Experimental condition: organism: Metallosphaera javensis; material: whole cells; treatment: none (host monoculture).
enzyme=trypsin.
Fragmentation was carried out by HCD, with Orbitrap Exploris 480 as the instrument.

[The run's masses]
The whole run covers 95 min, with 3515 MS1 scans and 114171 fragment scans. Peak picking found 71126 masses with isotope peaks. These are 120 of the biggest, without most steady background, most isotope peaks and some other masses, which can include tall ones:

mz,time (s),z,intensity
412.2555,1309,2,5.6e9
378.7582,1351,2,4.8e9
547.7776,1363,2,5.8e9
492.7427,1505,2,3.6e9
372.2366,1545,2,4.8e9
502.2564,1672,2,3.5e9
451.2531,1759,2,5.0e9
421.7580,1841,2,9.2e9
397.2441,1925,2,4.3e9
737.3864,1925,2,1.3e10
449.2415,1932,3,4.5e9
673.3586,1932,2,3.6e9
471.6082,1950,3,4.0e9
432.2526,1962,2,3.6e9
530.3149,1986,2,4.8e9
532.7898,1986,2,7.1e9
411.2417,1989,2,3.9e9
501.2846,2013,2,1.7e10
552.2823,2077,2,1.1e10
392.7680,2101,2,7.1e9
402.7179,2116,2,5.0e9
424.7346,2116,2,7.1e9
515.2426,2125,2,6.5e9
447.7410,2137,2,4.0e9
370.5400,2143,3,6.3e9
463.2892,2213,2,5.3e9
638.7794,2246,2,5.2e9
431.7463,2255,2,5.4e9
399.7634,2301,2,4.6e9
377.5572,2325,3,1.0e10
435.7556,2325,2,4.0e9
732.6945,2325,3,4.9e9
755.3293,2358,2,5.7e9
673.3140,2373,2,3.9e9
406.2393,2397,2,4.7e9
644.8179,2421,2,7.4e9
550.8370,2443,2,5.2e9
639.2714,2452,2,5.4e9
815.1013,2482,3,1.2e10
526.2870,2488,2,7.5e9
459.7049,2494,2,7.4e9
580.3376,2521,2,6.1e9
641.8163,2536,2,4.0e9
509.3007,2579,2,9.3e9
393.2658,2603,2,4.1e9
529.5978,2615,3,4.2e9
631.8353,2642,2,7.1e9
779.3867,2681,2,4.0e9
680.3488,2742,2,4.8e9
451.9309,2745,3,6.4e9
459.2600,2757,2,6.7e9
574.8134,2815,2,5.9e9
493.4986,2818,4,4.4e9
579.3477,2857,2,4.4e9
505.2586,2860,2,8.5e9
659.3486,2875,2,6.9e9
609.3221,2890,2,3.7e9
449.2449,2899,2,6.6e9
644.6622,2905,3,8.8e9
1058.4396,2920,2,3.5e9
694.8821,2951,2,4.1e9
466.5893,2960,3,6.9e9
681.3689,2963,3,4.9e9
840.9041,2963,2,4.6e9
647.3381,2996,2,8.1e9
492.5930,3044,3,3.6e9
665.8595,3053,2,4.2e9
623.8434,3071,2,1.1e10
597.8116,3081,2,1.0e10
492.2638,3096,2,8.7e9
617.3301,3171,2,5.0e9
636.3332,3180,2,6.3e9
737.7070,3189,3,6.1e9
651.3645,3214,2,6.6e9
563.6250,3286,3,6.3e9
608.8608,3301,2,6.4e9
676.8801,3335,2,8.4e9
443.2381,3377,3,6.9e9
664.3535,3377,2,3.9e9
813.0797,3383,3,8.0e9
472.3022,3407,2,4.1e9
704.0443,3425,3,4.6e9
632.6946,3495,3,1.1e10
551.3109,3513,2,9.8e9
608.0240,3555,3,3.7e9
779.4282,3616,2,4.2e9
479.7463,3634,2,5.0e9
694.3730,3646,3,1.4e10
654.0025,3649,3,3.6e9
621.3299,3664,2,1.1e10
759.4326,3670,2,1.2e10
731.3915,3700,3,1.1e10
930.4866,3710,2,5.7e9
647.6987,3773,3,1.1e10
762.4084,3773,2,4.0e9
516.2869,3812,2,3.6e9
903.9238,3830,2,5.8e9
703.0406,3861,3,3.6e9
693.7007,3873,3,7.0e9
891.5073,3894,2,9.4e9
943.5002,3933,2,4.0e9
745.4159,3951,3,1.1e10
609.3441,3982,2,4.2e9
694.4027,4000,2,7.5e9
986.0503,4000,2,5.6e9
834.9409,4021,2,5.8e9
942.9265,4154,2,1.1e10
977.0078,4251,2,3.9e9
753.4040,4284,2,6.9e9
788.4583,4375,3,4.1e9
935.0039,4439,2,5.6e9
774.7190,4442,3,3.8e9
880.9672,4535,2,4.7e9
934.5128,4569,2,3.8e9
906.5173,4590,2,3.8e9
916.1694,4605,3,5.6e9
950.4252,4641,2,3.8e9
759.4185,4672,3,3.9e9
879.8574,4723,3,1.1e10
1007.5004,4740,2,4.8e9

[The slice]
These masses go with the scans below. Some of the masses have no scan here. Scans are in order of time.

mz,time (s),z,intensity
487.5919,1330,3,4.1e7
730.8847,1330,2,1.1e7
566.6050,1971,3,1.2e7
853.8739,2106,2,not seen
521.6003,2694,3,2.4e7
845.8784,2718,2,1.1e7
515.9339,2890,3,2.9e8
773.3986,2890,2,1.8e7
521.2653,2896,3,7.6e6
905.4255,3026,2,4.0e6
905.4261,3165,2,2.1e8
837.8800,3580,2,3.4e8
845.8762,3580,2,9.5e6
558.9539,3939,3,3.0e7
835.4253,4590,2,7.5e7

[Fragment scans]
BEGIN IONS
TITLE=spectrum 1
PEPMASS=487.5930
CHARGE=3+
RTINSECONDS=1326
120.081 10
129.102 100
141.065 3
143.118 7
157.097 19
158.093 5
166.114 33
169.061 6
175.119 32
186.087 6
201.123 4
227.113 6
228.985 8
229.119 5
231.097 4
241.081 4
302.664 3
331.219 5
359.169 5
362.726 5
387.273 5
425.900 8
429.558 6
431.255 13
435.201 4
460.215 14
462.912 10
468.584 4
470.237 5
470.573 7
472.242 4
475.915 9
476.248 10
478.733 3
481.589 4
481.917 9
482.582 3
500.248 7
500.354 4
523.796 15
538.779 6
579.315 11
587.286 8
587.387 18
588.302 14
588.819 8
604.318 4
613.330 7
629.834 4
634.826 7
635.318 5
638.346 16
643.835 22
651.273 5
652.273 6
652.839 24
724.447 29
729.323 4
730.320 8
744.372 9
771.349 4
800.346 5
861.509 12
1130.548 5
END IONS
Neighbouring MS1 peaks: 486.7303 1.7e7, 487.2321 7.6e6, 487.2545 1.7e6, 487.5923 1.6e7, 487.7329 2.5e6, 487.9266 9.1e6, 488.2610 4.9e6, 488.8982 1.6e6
Peak identities:
a(2)	129.102
b(2)	157.097
y(1)-NH3	158.093
y(1)	175.119
internal-GQ	186.087
internal-SL	201.123
internal-VE	229.119
y(6)^2+	362.726
y(3)	387.273
y(7)^2+	431.255
y(12)^3+	468.584
prec-H2O^3+	481.589
prec-NH3^3+	481.917
y(4)	500.354
y(9)^2+	523.796
y(10)-H2O^2+	579.315
b(11)^2+	587.286
y(5)	587.387
b(12)-H2O^2+	634.826
b(12)-NH3^2+	635.318
b(12)^2+	643.835
y(11)^2+	652.839
y(6)	724.447
y(7)	861.509
Call: GVEEGQHHSLVLR
Conf.: confident

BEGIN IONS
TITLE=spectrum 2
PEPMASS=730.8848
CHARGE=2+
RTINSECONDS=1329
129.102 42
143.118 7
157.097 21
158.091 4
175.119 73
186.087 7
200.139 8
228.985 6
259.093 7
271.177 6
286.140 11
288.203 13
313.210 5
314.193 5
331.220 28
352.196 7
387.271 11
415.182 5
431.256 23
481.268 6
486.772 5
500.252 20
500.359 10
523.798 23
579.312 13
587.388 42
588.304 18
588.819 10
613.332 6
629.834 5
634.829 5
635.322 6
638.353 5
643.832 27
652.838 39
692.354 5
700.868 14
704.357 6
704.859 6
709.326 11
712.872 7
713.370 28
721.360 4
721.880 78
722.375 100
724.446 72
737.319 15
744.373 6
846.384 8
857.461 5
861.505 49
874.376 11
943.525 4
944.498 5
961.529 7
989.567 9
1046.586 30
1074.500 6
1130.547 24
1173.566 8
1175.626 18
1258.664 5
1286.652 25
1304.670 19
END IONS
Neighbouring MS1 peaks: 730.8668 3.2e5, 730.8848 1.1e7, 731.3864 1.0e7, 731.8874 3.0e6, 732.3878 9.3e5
Same neutral mass as scan 1, at another charge and at about the same time. Recurring here: that scan's y(3), y(4), y(5), y(6), y(7), y(7)^2+, y(9)^2+ and y(11)^2+.
Peak identities:
a(2)	129.102
b(2)	157.097
y(1)-NH3	158.091
y(1)	175.119
internal-GQ	186.087
internal-EE	259.093
y(2)-NH3	271.177
b(3)	286.140
y(2)	288.203
y(3)	387.271
b(4)	415.182
y(7)^2+	431.256
y(8)-NH3^2+	486.772
y(4)	500.359
y(9)^2+	523.798
y(10)-H2O^2+	579.312
y(5)	587.388
b(12)-H2O^2+	634.829
b(12)^2+	643.832
y(11)^2+	652.838
a(7)	709.326
prec-H2O^2+	721.880
prec-NH3^2+	722.375
y(6)	724.446
b(7)	737.319
a(8)	846.384
y(7)	861.505
b(8)	874.376
y(8)	989.567
y(9)	1046.586
b(10)	1074.500
b(11)	1173.566
y(10)	1175.626
b(12)	1286.652
y(11)	1304.670
Call: GVEEGQHHSLVLR
Conf.: confident

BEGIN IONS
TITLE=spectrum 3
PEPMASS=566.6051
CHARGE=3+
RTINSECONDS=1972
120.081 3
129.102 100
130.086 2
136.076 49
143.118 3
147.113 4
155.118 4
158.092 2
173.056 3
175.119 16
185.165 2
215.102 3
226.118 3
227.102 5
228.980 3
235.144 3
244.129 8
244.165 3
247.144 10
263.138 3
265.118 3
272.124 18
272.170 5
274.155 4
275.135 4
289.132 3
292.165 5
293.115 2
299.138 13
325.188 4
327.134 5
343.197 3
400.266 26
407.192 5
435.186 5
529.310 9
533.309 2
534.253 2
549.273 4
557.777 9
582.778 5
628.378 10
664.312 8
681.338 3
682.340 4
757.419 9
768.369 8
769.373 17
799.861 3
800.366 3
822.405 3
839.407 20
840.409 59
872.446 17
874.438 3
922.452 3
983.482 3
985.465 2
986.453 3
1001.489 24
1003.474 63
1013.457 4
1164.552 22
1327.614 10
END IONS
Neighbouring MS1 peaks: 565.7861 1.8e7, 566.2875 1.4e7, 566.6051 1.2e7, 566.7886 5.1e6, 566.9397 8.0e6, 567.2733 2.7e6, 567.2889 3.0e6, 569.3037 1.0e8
Peak identities:
y(1)-H2O	129.102
y(1)-NH3	130.086
Imm-Y	136.076
y(1)	147.113
b(2)	215.102
a(3)	244.129
b(3)	272.124
y(3)	400.266
internal-N[Deamidated]GVY	435.186
y(4)	529.310
b(5)	534.253
y(9)^2+	582.778
y(5)	628.378
y(10)^2+	664.312
y(6)	757.419
y(7)	872.446
y(8)-H2O	983.482
y(8)	1001.489
y(9)	1164.552
y(10)	1327.614
Call: VN[Deamidated]GVYYEDEVEPRK
Conf.: confident

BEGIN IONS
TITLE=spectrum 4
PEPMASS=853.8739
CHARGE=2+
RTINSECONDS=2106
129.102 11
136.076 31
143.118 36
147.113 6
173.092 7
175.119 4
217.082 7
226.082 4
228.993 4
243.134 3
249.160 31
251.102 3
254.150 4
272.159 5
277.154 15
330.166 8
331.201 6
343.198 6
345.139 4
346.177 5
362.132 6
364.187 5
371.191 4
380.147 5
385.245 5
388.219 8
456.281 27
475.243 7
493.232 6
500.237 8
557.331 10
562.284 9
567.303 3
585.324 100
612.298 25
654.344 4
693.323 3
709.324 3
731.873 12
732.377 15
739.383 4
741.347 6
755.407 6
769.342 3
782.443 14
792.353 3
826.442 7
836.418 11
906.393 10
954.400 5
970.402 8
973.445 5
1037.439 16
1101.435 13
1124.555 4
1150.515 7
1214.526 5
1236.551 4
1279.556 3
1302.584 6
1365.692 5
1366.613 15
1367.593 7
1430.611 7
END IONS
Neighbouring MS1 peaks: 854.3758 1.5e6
Peak identities:
y(1)-H2O	129.102
Imm-Y	136.076
y(1)	147.113
a(2)	249.160
b(2)	277.154
internal-SEL	330.166
y(3)	331.201
b(3)-H2O	346.177
internal-YSE-H2O	362.132
b(3)	364.187
y(4)-NH3	371.191
internal-YSE	380.147
y(4)	388.219
b(4)	493.232
y(6)	562.284
y(7)	693.323
y(9)	954.400
y(10)-CH4SO	1037.439
y(10)	1101.435
y(11)	1214.526
y(13)	1430.611
Call: IYSELM[Oxidation]NM[Oxidation]MSSGPSK
Conf.: possible
Competing matches: IYSELM[Oxidation]NMM[Oxidation]SSGPSK - unlikely; IYSELMNM[Oxidation]M[Oxidation]SSGPSK - unlikely
The fragments leave the site open.

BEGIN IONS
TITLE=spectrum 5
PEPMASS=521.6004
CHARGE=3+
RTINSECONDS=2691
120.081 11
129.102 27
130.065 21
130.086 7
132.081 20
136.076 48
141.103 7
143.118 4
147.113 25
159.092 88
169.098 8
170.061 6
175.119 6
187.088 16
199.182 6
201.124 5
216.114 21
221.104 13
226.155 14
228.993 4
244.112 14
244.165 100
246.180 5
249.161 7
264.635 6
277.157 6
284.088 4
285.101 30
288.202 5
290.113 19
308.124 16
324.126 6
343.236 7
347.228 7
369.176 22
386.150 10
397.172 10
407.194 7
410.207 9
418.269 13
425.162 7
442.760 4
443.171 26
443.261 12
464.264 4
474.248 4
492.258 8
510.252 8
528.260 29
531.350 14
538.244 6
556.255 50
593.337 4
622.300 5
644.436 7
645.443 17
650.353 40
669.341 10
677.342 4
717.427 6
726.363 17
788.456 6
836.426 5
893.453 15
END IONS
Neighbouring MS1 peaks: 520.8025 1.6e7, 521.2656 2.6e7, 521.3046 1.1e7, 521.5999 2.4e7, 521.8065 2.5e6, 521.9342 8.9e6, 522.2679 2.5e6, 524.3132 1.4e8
Peak identities:
y(1)-H2O	129.102
y(1)-NH3	130.086
Imm-Y	136.076
y(1)	147.113
Imm-W	159.092
b(2)-CH4SO	221.104
y(2)-H2O	226.155
y(2)	244.165
b(2)	285.101
internal-GSY-H2O	290.113
internal-GSY	308.124
y(3)	343.236
b(3)	386.150
internal-GSYV	407.194
y(7)-NH3^2+	410.207
b(4)-H2O	425.162
b(4)	443.171
b(5)-CH4SO	492.258
a(5)	528.260
b(5)-H2O	538.244
b(5)	556.255
y(5)	593.337
y(6)	650.353
b(6)	669.341
b(7)	726.363
y(7)	836.426
y(8)	893.453
Call: M[Oxidation]HTGIIGWGSYVPK via the M+1 peak
Conf.: probable
Competing matches: MH[Oxidation]TGIIGWGSYVPK via the M+1 peak - unlikely
The fragments leave the site open.

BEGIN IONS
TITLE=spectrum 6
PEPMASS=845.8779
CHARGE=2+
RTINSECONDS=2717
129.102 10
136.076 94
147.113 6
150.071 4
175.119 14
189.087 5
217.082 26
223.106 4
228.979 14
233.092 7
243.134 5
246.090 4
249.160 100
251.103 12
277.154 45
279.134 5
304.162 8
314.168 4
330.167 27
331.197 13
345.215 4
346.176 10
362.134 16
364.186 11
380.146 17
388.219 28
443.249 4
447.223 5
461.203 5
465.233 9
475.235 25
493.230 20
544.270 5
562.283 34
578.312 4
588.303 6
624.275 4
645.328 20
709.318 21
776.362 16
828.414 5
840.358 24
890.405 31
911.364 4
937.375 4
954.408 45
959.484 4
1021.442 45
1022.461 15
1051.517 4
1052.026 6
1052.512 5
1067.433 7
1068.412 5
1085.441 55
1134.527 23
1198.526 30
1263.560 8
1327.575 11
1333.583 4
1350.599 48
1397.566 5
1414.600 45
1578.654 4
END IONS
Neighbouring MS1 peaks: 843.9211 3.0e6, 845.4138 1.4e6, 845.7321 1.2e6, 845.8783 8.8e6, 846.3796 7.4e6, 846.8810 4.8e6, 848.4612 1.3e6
Peak identities:
y(1)-H2O	129.102
Imm-Y	136.076
y(1)	147.113
internal-SE-CO	189.087
internal-SE	217.082
internal-YS-CO	223.106
internal-YS-H2O	233.092
internal-EL	243.134
internal-MN	246.090
a(2)	249.160
internal-YS	251.103
b(2)	277.154
y(3)-NH3	314.168
internal-SEL	330.167
y(3)	331.197
b(3)-H2O	346.176
internal-YSE-H2O	362.134
b(3)	364.186
internal-YSE	380.146
y(4)	388.219
internal-SELM	461.203
a(4)	465.233
b(4)	493.230
y(6)-H2O	544.270
y(6)	562.283
b(5)-H2O	588.303
y(7)	709.318
y(8)-CH4SO	776.362
y(8)	840.358
y(9)-CH4SO	890.405
y(9)-NH3	937.375
y(9)	954.408
y(10)-CH4SO	1021.442
y(10)-H2O	1067.433
y(10)-NH3	1068.412
y(10)	1085.441
y(11)-CH4SO	1134.527
y(11)	1198.526
y(12)	1327.575
y(13)-CH4SO	1350.599
y(13)-NH3	1397.566
y(13)	1414.600
Call: IYSELMNMM[Oxidation]SSGPSK
Conf.: confident

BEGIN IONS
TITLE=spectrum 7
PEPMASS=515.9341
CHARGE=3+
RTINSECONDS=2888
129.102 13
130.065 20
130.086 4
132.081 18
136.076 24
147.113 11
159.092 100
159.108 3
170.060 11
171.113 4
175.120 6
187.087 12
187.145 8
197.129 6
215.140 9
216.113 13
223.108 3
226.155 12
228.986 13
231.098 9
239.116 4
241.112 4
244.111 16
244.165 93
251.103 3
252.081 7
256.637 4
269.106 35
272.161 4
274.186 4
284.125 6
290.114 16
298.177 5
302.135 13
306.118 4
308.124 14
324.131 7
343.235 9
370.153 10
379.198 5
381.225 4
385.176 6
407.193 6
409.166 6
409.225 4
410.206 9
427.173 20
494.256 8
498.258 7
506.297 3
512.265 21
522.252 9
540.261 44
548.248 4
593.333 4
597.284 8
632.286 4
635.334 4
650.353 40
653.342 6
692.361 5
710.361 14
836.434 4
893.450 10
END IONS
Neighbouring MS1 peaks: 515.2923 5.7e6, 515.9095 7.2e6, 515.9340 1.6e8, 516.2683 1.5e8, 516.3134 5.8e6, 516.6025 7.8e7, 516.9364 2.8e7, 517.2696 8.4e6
Peak identities:
y(1)-H2O	129.102
y(1)-NH3	130.086
Imm-Y	136.076
y(1)	147.113
Imm-W	159.092
internal-GI	171.113
internal-VP	197.129
internal-SY-CO	223.108
y(2)-H2O	226.155
a(2)	241.112
y(2)	244.165
internal-SY	251.103
b(2)	269.106
internal-TGI	272.161
internal-GSY-H2O	290.114
internal-GSY	308.124
y(3)	343.235
b(3)	370.153
internal-GSYV	407.193
b(4)-H2O	409.166
y(7)-NH3^2+	410.206
b(4)	427.173
y(4)	506.297
a(5)	512.265
b(5)-H2O	522.252
b(5)	540.261
y(5)	593.333
b(6)-H2O	635.334
y(6)	650.353
b(6)	653.342
b(7)-H2O	692.361
b(7)	710.361
y(7)	836.434
y(8)	893.450
Call: MHTGIIGWGSYVPK
Conf.: confident

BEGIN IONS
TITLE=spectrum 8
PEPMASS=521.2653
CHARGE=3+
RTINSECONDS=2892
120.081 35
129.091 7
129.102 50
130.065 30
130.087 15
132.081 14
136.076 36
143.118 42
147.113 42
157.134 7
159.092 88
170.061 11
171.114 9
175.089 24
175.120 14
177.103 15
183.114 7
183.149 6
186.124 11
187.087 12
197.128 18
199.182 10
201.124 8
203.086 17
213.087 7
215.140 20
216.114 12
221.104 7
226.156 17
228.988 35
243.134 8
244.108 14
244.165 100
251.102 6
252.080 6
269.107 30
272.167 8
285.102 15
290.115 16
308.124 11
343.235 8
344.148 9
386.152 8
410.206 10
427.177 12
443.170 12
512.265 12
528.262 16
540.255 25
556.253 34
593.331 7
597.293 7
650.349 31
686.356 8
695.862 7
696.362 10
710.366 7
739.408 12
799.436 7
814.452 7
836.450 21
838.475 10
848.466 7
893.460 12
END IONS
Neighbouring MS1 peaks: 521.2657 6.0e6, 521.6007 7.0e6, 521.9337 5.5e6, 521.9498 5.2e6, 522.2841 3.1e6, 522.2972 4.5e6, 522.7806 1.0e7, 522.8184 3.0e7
Compared with scan 7, the neutral mass is about 15.99 Da heavier. Shared peaks include that scan's y(1), y(2), y(3), y(5), y(6) and y(8). Shifted by that mass: scan 7's b(2) to 285.102, b(3) to 386.152, b(4) to 443.170, b(5) to 556.253.
Peak identities:
y(1)-H2O	129.102
y(1)-NH3	130.087
Imm-Y	136.076
y(1)	147.113
Imm-W	159.092
b(4)-H2O^2+	213.087
b(2)-CH4SO	221.104
y(2)-H2O	226.156
y(2)	244.165
b(2)	285.102
internal-GSY-H2O	290.115
internal-GSY	308.124
y(3)	343.235
b(3)	386.152
y(7)-NH3^2+	410.206
b(4)	443.170
a(5)	528.262
b(5)	556.253
y(5)	593.331
y(6)	650.349
y(8)	893.460
Call: M[Oxidation]HTGIIGWGSYVPK
Conf.: confident

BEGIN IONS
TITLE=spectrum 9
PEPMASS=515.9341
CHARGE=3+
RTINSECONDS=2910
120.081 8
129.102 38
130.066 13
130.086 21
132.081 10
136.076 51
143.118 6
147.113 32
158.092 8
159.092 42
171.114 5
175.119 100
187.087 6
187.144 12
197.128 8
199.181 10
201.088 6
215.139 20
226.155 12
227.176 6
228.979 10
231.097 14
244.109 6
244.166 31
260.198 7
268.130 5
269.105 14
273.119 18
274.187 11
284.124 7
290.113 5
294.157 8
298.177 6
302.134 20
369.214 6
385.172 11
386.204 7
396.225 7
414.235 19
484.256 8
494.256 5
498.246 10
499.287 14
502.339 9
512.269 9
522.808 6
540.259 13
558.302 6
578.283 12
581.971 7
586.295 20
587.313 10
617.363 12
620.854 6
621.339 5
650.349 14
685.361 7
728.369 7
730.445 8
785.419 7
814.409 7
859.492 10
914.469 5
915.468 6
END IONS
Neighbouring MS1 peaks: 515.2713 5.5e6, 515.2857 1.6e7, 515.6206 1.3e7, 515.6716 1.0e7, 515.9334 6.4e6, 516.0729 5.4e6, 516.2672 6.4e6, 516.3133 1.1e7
Same precursor as scan 7 and at about the same time. Recurring here: scan 7's b(2), b(5), y(1), y(2) and y(6).
Peak identities:
y(1)-H2O	129.102
y(1)-NH3	130.086
Imm-Y	136.076
y(1)	147.113
Imm-W	159.092
y(2)-H2O	226.155
y(2)	244.166
b(2)	269.105
b(5)	540.259
y(6)	650.349
Call: MHTGIIGWGSYVPK
Conf.: probable

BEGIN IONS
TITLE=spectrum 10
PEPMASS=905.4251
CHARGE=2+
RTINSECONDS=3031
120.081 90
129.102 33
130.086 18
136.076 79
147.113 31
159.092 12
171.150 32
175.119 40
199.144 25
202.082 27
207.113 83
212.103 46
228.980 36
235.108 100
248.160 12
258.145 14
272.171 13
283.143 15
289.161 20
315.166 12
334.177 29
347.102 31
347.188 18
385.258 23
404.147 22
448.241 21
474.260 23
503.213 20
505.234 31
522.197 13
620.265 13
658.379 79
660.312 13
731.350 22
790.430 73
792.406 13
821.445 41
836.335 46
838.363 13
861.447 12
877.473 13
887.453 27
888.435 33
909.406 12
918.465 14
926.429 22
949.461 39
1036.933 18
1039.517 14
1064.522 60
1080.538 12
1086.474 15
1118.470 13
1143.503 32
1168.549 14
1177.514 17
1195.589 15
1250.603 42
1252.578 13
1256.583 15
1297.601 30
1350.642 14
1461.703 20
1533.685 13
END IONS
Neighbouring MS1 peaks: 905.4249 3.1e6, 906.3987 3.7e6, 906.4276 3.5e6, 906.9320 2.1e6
Peak identities:
Imm-F	120.081
y(1)-H2O	129.102
y(1)-NH3	130.086
Imm-Y	136.076
y(1)	147.113
Imm-W	159.092
internal-SN	202.082
a(2)	207.113
internal-NP	212.103
b(2)	235.108
y(2)-H2O	258.145
y(3)	347.188
y(4)	448.241
y(6)	658.379
y(12)^2+	731.350
y(7)	821.445
y(9)	1064.522
y(10)	1250.603
y(12)	1461.703
Call: FSNPNWDQYPLTAEK
Conf.: confident

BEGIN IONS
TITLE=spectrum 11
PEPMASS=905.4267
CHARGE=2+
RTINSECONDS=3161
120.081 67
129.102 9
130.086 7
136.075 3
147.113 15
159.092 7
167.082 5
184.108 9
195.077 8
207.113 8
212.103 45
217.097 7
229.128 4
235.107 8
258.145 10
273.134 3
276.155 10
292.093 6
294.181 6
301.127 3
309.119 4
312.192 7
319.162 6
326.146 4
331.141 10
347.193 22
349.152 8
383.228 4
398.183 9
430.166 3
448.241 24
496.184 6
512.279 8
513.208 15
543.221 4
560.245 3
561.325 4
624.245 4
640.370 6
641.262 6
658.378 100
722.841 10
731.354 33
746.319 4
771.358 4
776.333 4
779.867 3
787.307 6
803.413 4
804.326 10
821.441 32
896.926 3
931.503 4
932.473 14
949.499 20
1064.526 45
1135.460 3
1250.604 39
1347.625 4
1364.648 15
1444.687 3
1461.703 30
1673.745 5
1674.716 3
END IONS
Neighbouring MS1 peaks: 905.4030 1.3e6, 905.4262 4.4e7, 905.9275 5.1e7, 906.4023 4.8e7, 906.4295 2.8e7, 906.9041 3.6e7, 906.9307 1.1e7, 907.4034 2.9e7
Same precursor as scan 10, but 2 min later. Shared peaks include that scan's y(3), y(4), y(6), y(7), y(9), y(10), y(12) and y(12)^2+.
Peak identities:
Imm-F	120.081
y(1)-H2O	129.102
y(1)-NH3	130.086
Imm-Y	136.075
y(1)	147.113
Imm-W	159.092
internal-NP-CO	184.108
a(2)	207.113
internal-NP	212.103
b(2)-H2O	217.097
b(2)	235.107
y(2)-H2O	258.145
internal-NW-CO	273.134
y(2)	276.155
internal-PLT-H2O	294.181
internal-NW	301.127
internal-PLT	312.192
internal-NPN	326.146
b(3)-H2O	331.141
y(3)	347.193
b(3)	349.152
internal-PLTA	383.228
internal-PNW	398.183
y(4)	448.241
internal-PNWD	513.208
b(5)-NH3	543.221
b(5)	560.245
y(5)	561.325
y(6)-H2O	640.370
y(6)	658.378
y(12)-NH3^2+	722.841
y(12)^2+	731.354
b(6)	746.319
y(13)-NH3^2+	779.867
internal-PNWDQY	804.326
y(7)	821.441
y(8)-NH3	932.473
y(8)	949.499
y(9)	1064.526
y(10)	1250.604
y(11)-NH3	1347.625
y(11)	1364.648
y(12)-NH3	1444.687
y(12)	1461.703
Call: FSNPNWDQYPLTAEK
Conf.: confident

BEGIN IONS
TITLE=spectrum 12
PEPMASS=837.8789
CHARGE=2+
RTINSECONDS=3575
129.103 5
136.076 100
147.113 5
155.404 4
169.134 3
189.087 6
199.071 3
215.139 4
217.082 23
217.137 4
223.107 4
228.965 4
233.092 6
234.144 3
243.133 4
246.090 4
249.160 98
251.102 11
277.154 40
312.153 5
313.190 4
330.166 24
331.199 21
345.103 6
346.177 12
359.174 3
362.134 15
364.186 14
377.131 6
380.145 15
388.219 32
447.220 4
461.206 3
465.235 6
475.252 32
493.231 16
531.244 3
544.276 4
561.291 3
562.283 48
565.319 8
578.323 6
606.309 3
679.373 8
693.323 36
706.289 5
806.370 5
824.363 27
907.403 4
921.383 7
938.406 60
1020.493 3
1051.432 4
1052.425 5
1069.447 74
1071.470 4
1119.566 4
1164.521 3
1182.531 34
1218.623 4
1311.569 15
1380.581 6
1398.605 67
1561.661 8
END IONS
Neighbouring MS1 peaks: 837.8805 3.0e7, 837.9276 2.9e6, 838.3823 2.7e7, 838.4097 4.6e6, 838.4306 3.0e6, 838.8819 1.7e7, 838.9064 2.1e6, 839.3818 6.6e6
Against scan 6, the neutral mass is about 16.00 Da lighter. Recurring here: that scan's b(2), b(3), b(4), y(1), y(3), y(4) and y(6). Moved by the same mass: that scan's y(7) to 693.323, y(8) to 824.363, y(9) to 938.406, y(10) to 1069.447, y(11) to 1182.531.
Peak identities:
y(1)-H2O	129.103
Imm-Y	136.076
y(1)	147.113
internal-SE-CO	189.087
internal-SE-H2O	199.071
internal-EL-CO	215.139
internal-SE	217.082
internal-YS-CO	223.107
internal-YS-H2O	233.092
y(2)	234.144
internal-EL	243.133
internal-MN	246.090
a(2)	249.160
internal-YS	251.102
b(2)	277.154
internal-SEL-H2O	312.153
y(3)-H2O	313.190
internal-SEL	330.166
y(3)	331.199
b(3)-H2O	346.177
internal-LMN	359.174
internal-YSE-H2O	362.134
b(3)	364.186
internal-MNM	377.131
internal-YSE	380.145
y(4)	388.219
internal-SELM	461.206
a(4)	465.235
y(5)	475.252
b(4)	493.231
y(6)-H2O	544.276
y(6)	562.283
b(5)	606.309
y(7)	693.323
y(8)	824.363
y(9)-NH3	921.383
y(9)	938.406
y(10)-H2O	1051.432
y(10)-NH3	1052.425
y(10)	1069.447
y(11)-H2O	1164.521
y(11)	1182.531
y(12)	1311.569
y(13)	1398.605
y(14)	1561.661
Call: IYSELMNMMSSGPSK
Conf.: confident

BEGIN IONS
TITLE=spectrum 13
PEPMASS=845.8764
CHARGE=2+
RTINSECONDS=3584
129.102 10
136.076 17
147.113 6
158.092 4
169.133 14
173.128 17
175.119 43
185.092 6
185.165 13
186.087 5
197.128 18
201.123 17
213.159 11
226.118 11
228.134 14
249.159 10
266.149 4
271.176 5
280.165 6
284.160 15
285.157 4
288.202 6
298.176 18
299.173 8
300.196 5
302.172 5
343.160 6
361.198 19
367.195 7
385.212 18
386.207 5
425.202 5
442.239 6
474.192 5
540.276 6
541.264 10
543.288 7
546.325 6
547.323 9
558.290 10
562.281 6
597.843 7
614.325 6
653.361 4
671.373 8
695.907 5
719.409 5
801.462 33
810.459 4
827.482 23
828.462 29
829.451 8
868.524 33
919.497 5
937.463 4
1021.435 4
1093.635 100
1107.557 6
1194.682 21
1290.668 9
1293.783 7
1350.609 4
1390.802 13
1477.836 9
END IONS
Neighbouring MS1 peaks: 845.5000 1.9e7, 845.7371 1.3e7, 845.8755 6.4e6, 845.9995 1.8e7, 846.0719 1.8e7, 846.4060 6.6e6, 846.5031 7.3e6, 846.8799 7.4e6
Peak identities:
y(1)-H2O	129.102
Imm-Y	136.076
y(1)	147.113
a(2)	249.159
y(6)	562.281
y(13)-CH4SO	1350.609
Call: IYSELM[Oxidation]NMMSSGPSK
Conf.: unlikely
Competing matches: IYSELMNM[Oxidation]MSSGPSK - unlikely; IYSELMNMM[Oxidation]SSGPSK - unlikely
The fragments leave the site open.
Looks chimeric with: VISPVTPQPLAIEAVR/2 at m/z 845.50, with y(1) 175.119, b(2) 213.159, y(8) 868.524, y(10) 1093.635, y(11) 1194.682, y(13) 1390.802, y(14) 1477.836

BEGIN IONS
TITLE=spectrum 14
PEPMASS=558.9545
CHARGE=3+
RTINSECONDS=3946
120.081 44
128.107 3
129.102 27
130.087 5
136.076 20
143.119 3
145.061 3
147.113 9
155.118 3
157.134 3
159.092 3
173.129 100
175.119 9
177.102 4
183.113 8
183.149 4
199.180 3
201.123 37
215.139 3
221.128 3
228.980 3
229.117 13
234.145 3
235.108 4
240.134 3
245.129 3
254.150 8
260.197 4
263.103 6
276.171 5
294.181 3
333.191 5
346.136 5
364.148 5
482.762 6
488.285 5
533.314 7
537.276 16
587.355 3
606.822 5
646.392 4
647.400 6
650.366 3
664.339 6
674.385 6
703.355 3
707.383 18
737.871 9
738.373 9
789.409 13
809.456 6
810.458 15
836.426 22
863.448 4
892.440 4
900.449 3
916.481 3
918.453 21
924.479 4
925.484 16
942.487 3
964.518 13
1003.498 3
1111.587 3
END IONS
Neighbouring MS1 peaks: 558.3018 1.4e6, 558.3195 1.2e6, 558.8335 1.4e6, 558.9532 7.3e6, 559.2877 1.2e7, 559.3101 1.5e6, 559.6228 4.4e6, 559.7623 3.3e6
Peak identities:
Imm-F	120.081
a(2)	173.129
y(1)	175.119
b(2)-H2O	183.113
b(2)	201.123
internal-FS	235.108
internal-FD	263.103
internal-FK	276.171
y(3)	333.191
internal-FDT	364.148
y(9)^2+	482.762
y(5)	537.276
y(11)^2+	606.822
y(6)	650.366
y(12)^2+	664.339
y(7)	707.383
y(13)^2+	737.871
y(13)^2+ 13C	738.373
y(8)	836.426
y(9)	964.518
y(10)	1111.587
Call: SLFDTFKEGIGFSAR
Conf.: confident

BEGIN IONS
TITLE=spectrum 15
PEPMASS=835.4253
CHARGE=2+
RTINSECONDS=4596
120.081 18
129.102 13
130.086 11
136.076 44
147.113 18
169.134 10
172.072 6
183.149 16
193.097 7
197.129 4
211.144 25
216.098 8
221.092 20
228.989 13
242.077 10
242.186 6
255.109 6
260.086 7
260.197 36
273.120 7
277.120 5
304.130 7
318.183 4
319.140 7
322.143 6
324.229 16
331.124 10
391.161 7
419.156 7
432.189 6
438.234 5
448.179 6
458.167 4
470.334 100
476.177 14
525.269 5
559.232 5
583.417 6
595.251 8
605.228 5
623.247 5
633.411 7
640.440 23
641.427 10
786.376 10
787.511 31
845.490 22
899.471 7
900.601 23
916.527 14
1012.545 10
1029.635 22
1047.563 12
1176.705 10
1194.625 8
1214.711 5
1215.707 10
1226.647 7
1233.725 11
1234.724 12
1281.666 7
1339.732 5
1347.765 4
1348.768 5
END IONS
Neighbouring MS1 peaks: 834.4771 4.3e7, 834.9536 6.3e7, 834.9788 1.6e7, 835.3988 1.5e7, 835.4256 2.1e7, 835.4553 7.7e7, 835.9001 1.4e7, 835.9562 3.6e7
Peak identities:
Imm-F	120.081
y(1)-H2O	129.102
y(1)-NH3	130.086
Imm-Y	136.076
y(1)	147.113
internal-SGA	216.098
b(3)-H2O	242.077
b(3)	260.086
b(4)	331.124
y(4)	438.234
y(5)	525.269
b(6)	559.232
y(7)	786.376
y(8)	899.471
y(9)	1012.545
y(11)	1226.647
y(12)	1339.732
Call: DSGALDVLINFSYGAK
Conf.: confident
Looks chimeric with: EDGSSFMAPDVLVFR/2 at m/z 835.40, with y(5) 633.411, y(7) 845.490, y(8) 916.527, y(9) 1047.563, y(10) 1194.625, y(11) 1281.666

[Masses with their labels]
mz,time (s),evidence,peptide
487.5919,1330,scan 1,GVEEGQHHSLVLR
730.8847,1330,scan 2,GVEEGQHHSLVLR
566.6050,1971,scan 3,VN[Deamidated]GVYYEDEVEPRK
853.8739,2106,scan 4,IYSELM[Oxidation]NM[Oxidation]MSSGPSK (site uncertain)
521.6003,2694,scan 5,M[Oxidation]HTGIIGWGSYVPK via the M+1 peak (site uncertain)
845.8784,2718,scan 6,IYSELMNMM[Oxidation]SSGPSK
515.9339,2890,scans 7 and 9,MHTGIIGWGSYVPK
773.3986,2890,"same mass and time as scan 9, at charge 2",MHTGIIGWGSYVPK
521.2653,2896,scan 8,M[Oxidation]HTGIIGWGSYVPK
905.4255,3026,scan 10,FSNPNWDQYPLTAEK
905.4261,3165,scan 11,FSNPNWDQYPLTAEK
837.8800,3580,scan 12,IYSELMNMMSSGPSK
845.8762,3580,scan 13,IYSELM[Oxidation]NMMSSGPSK (only a guess)
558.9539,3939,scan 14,SLFDTFKEGIGFSAR
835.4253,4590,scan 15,DSGALDVLINFSYGAK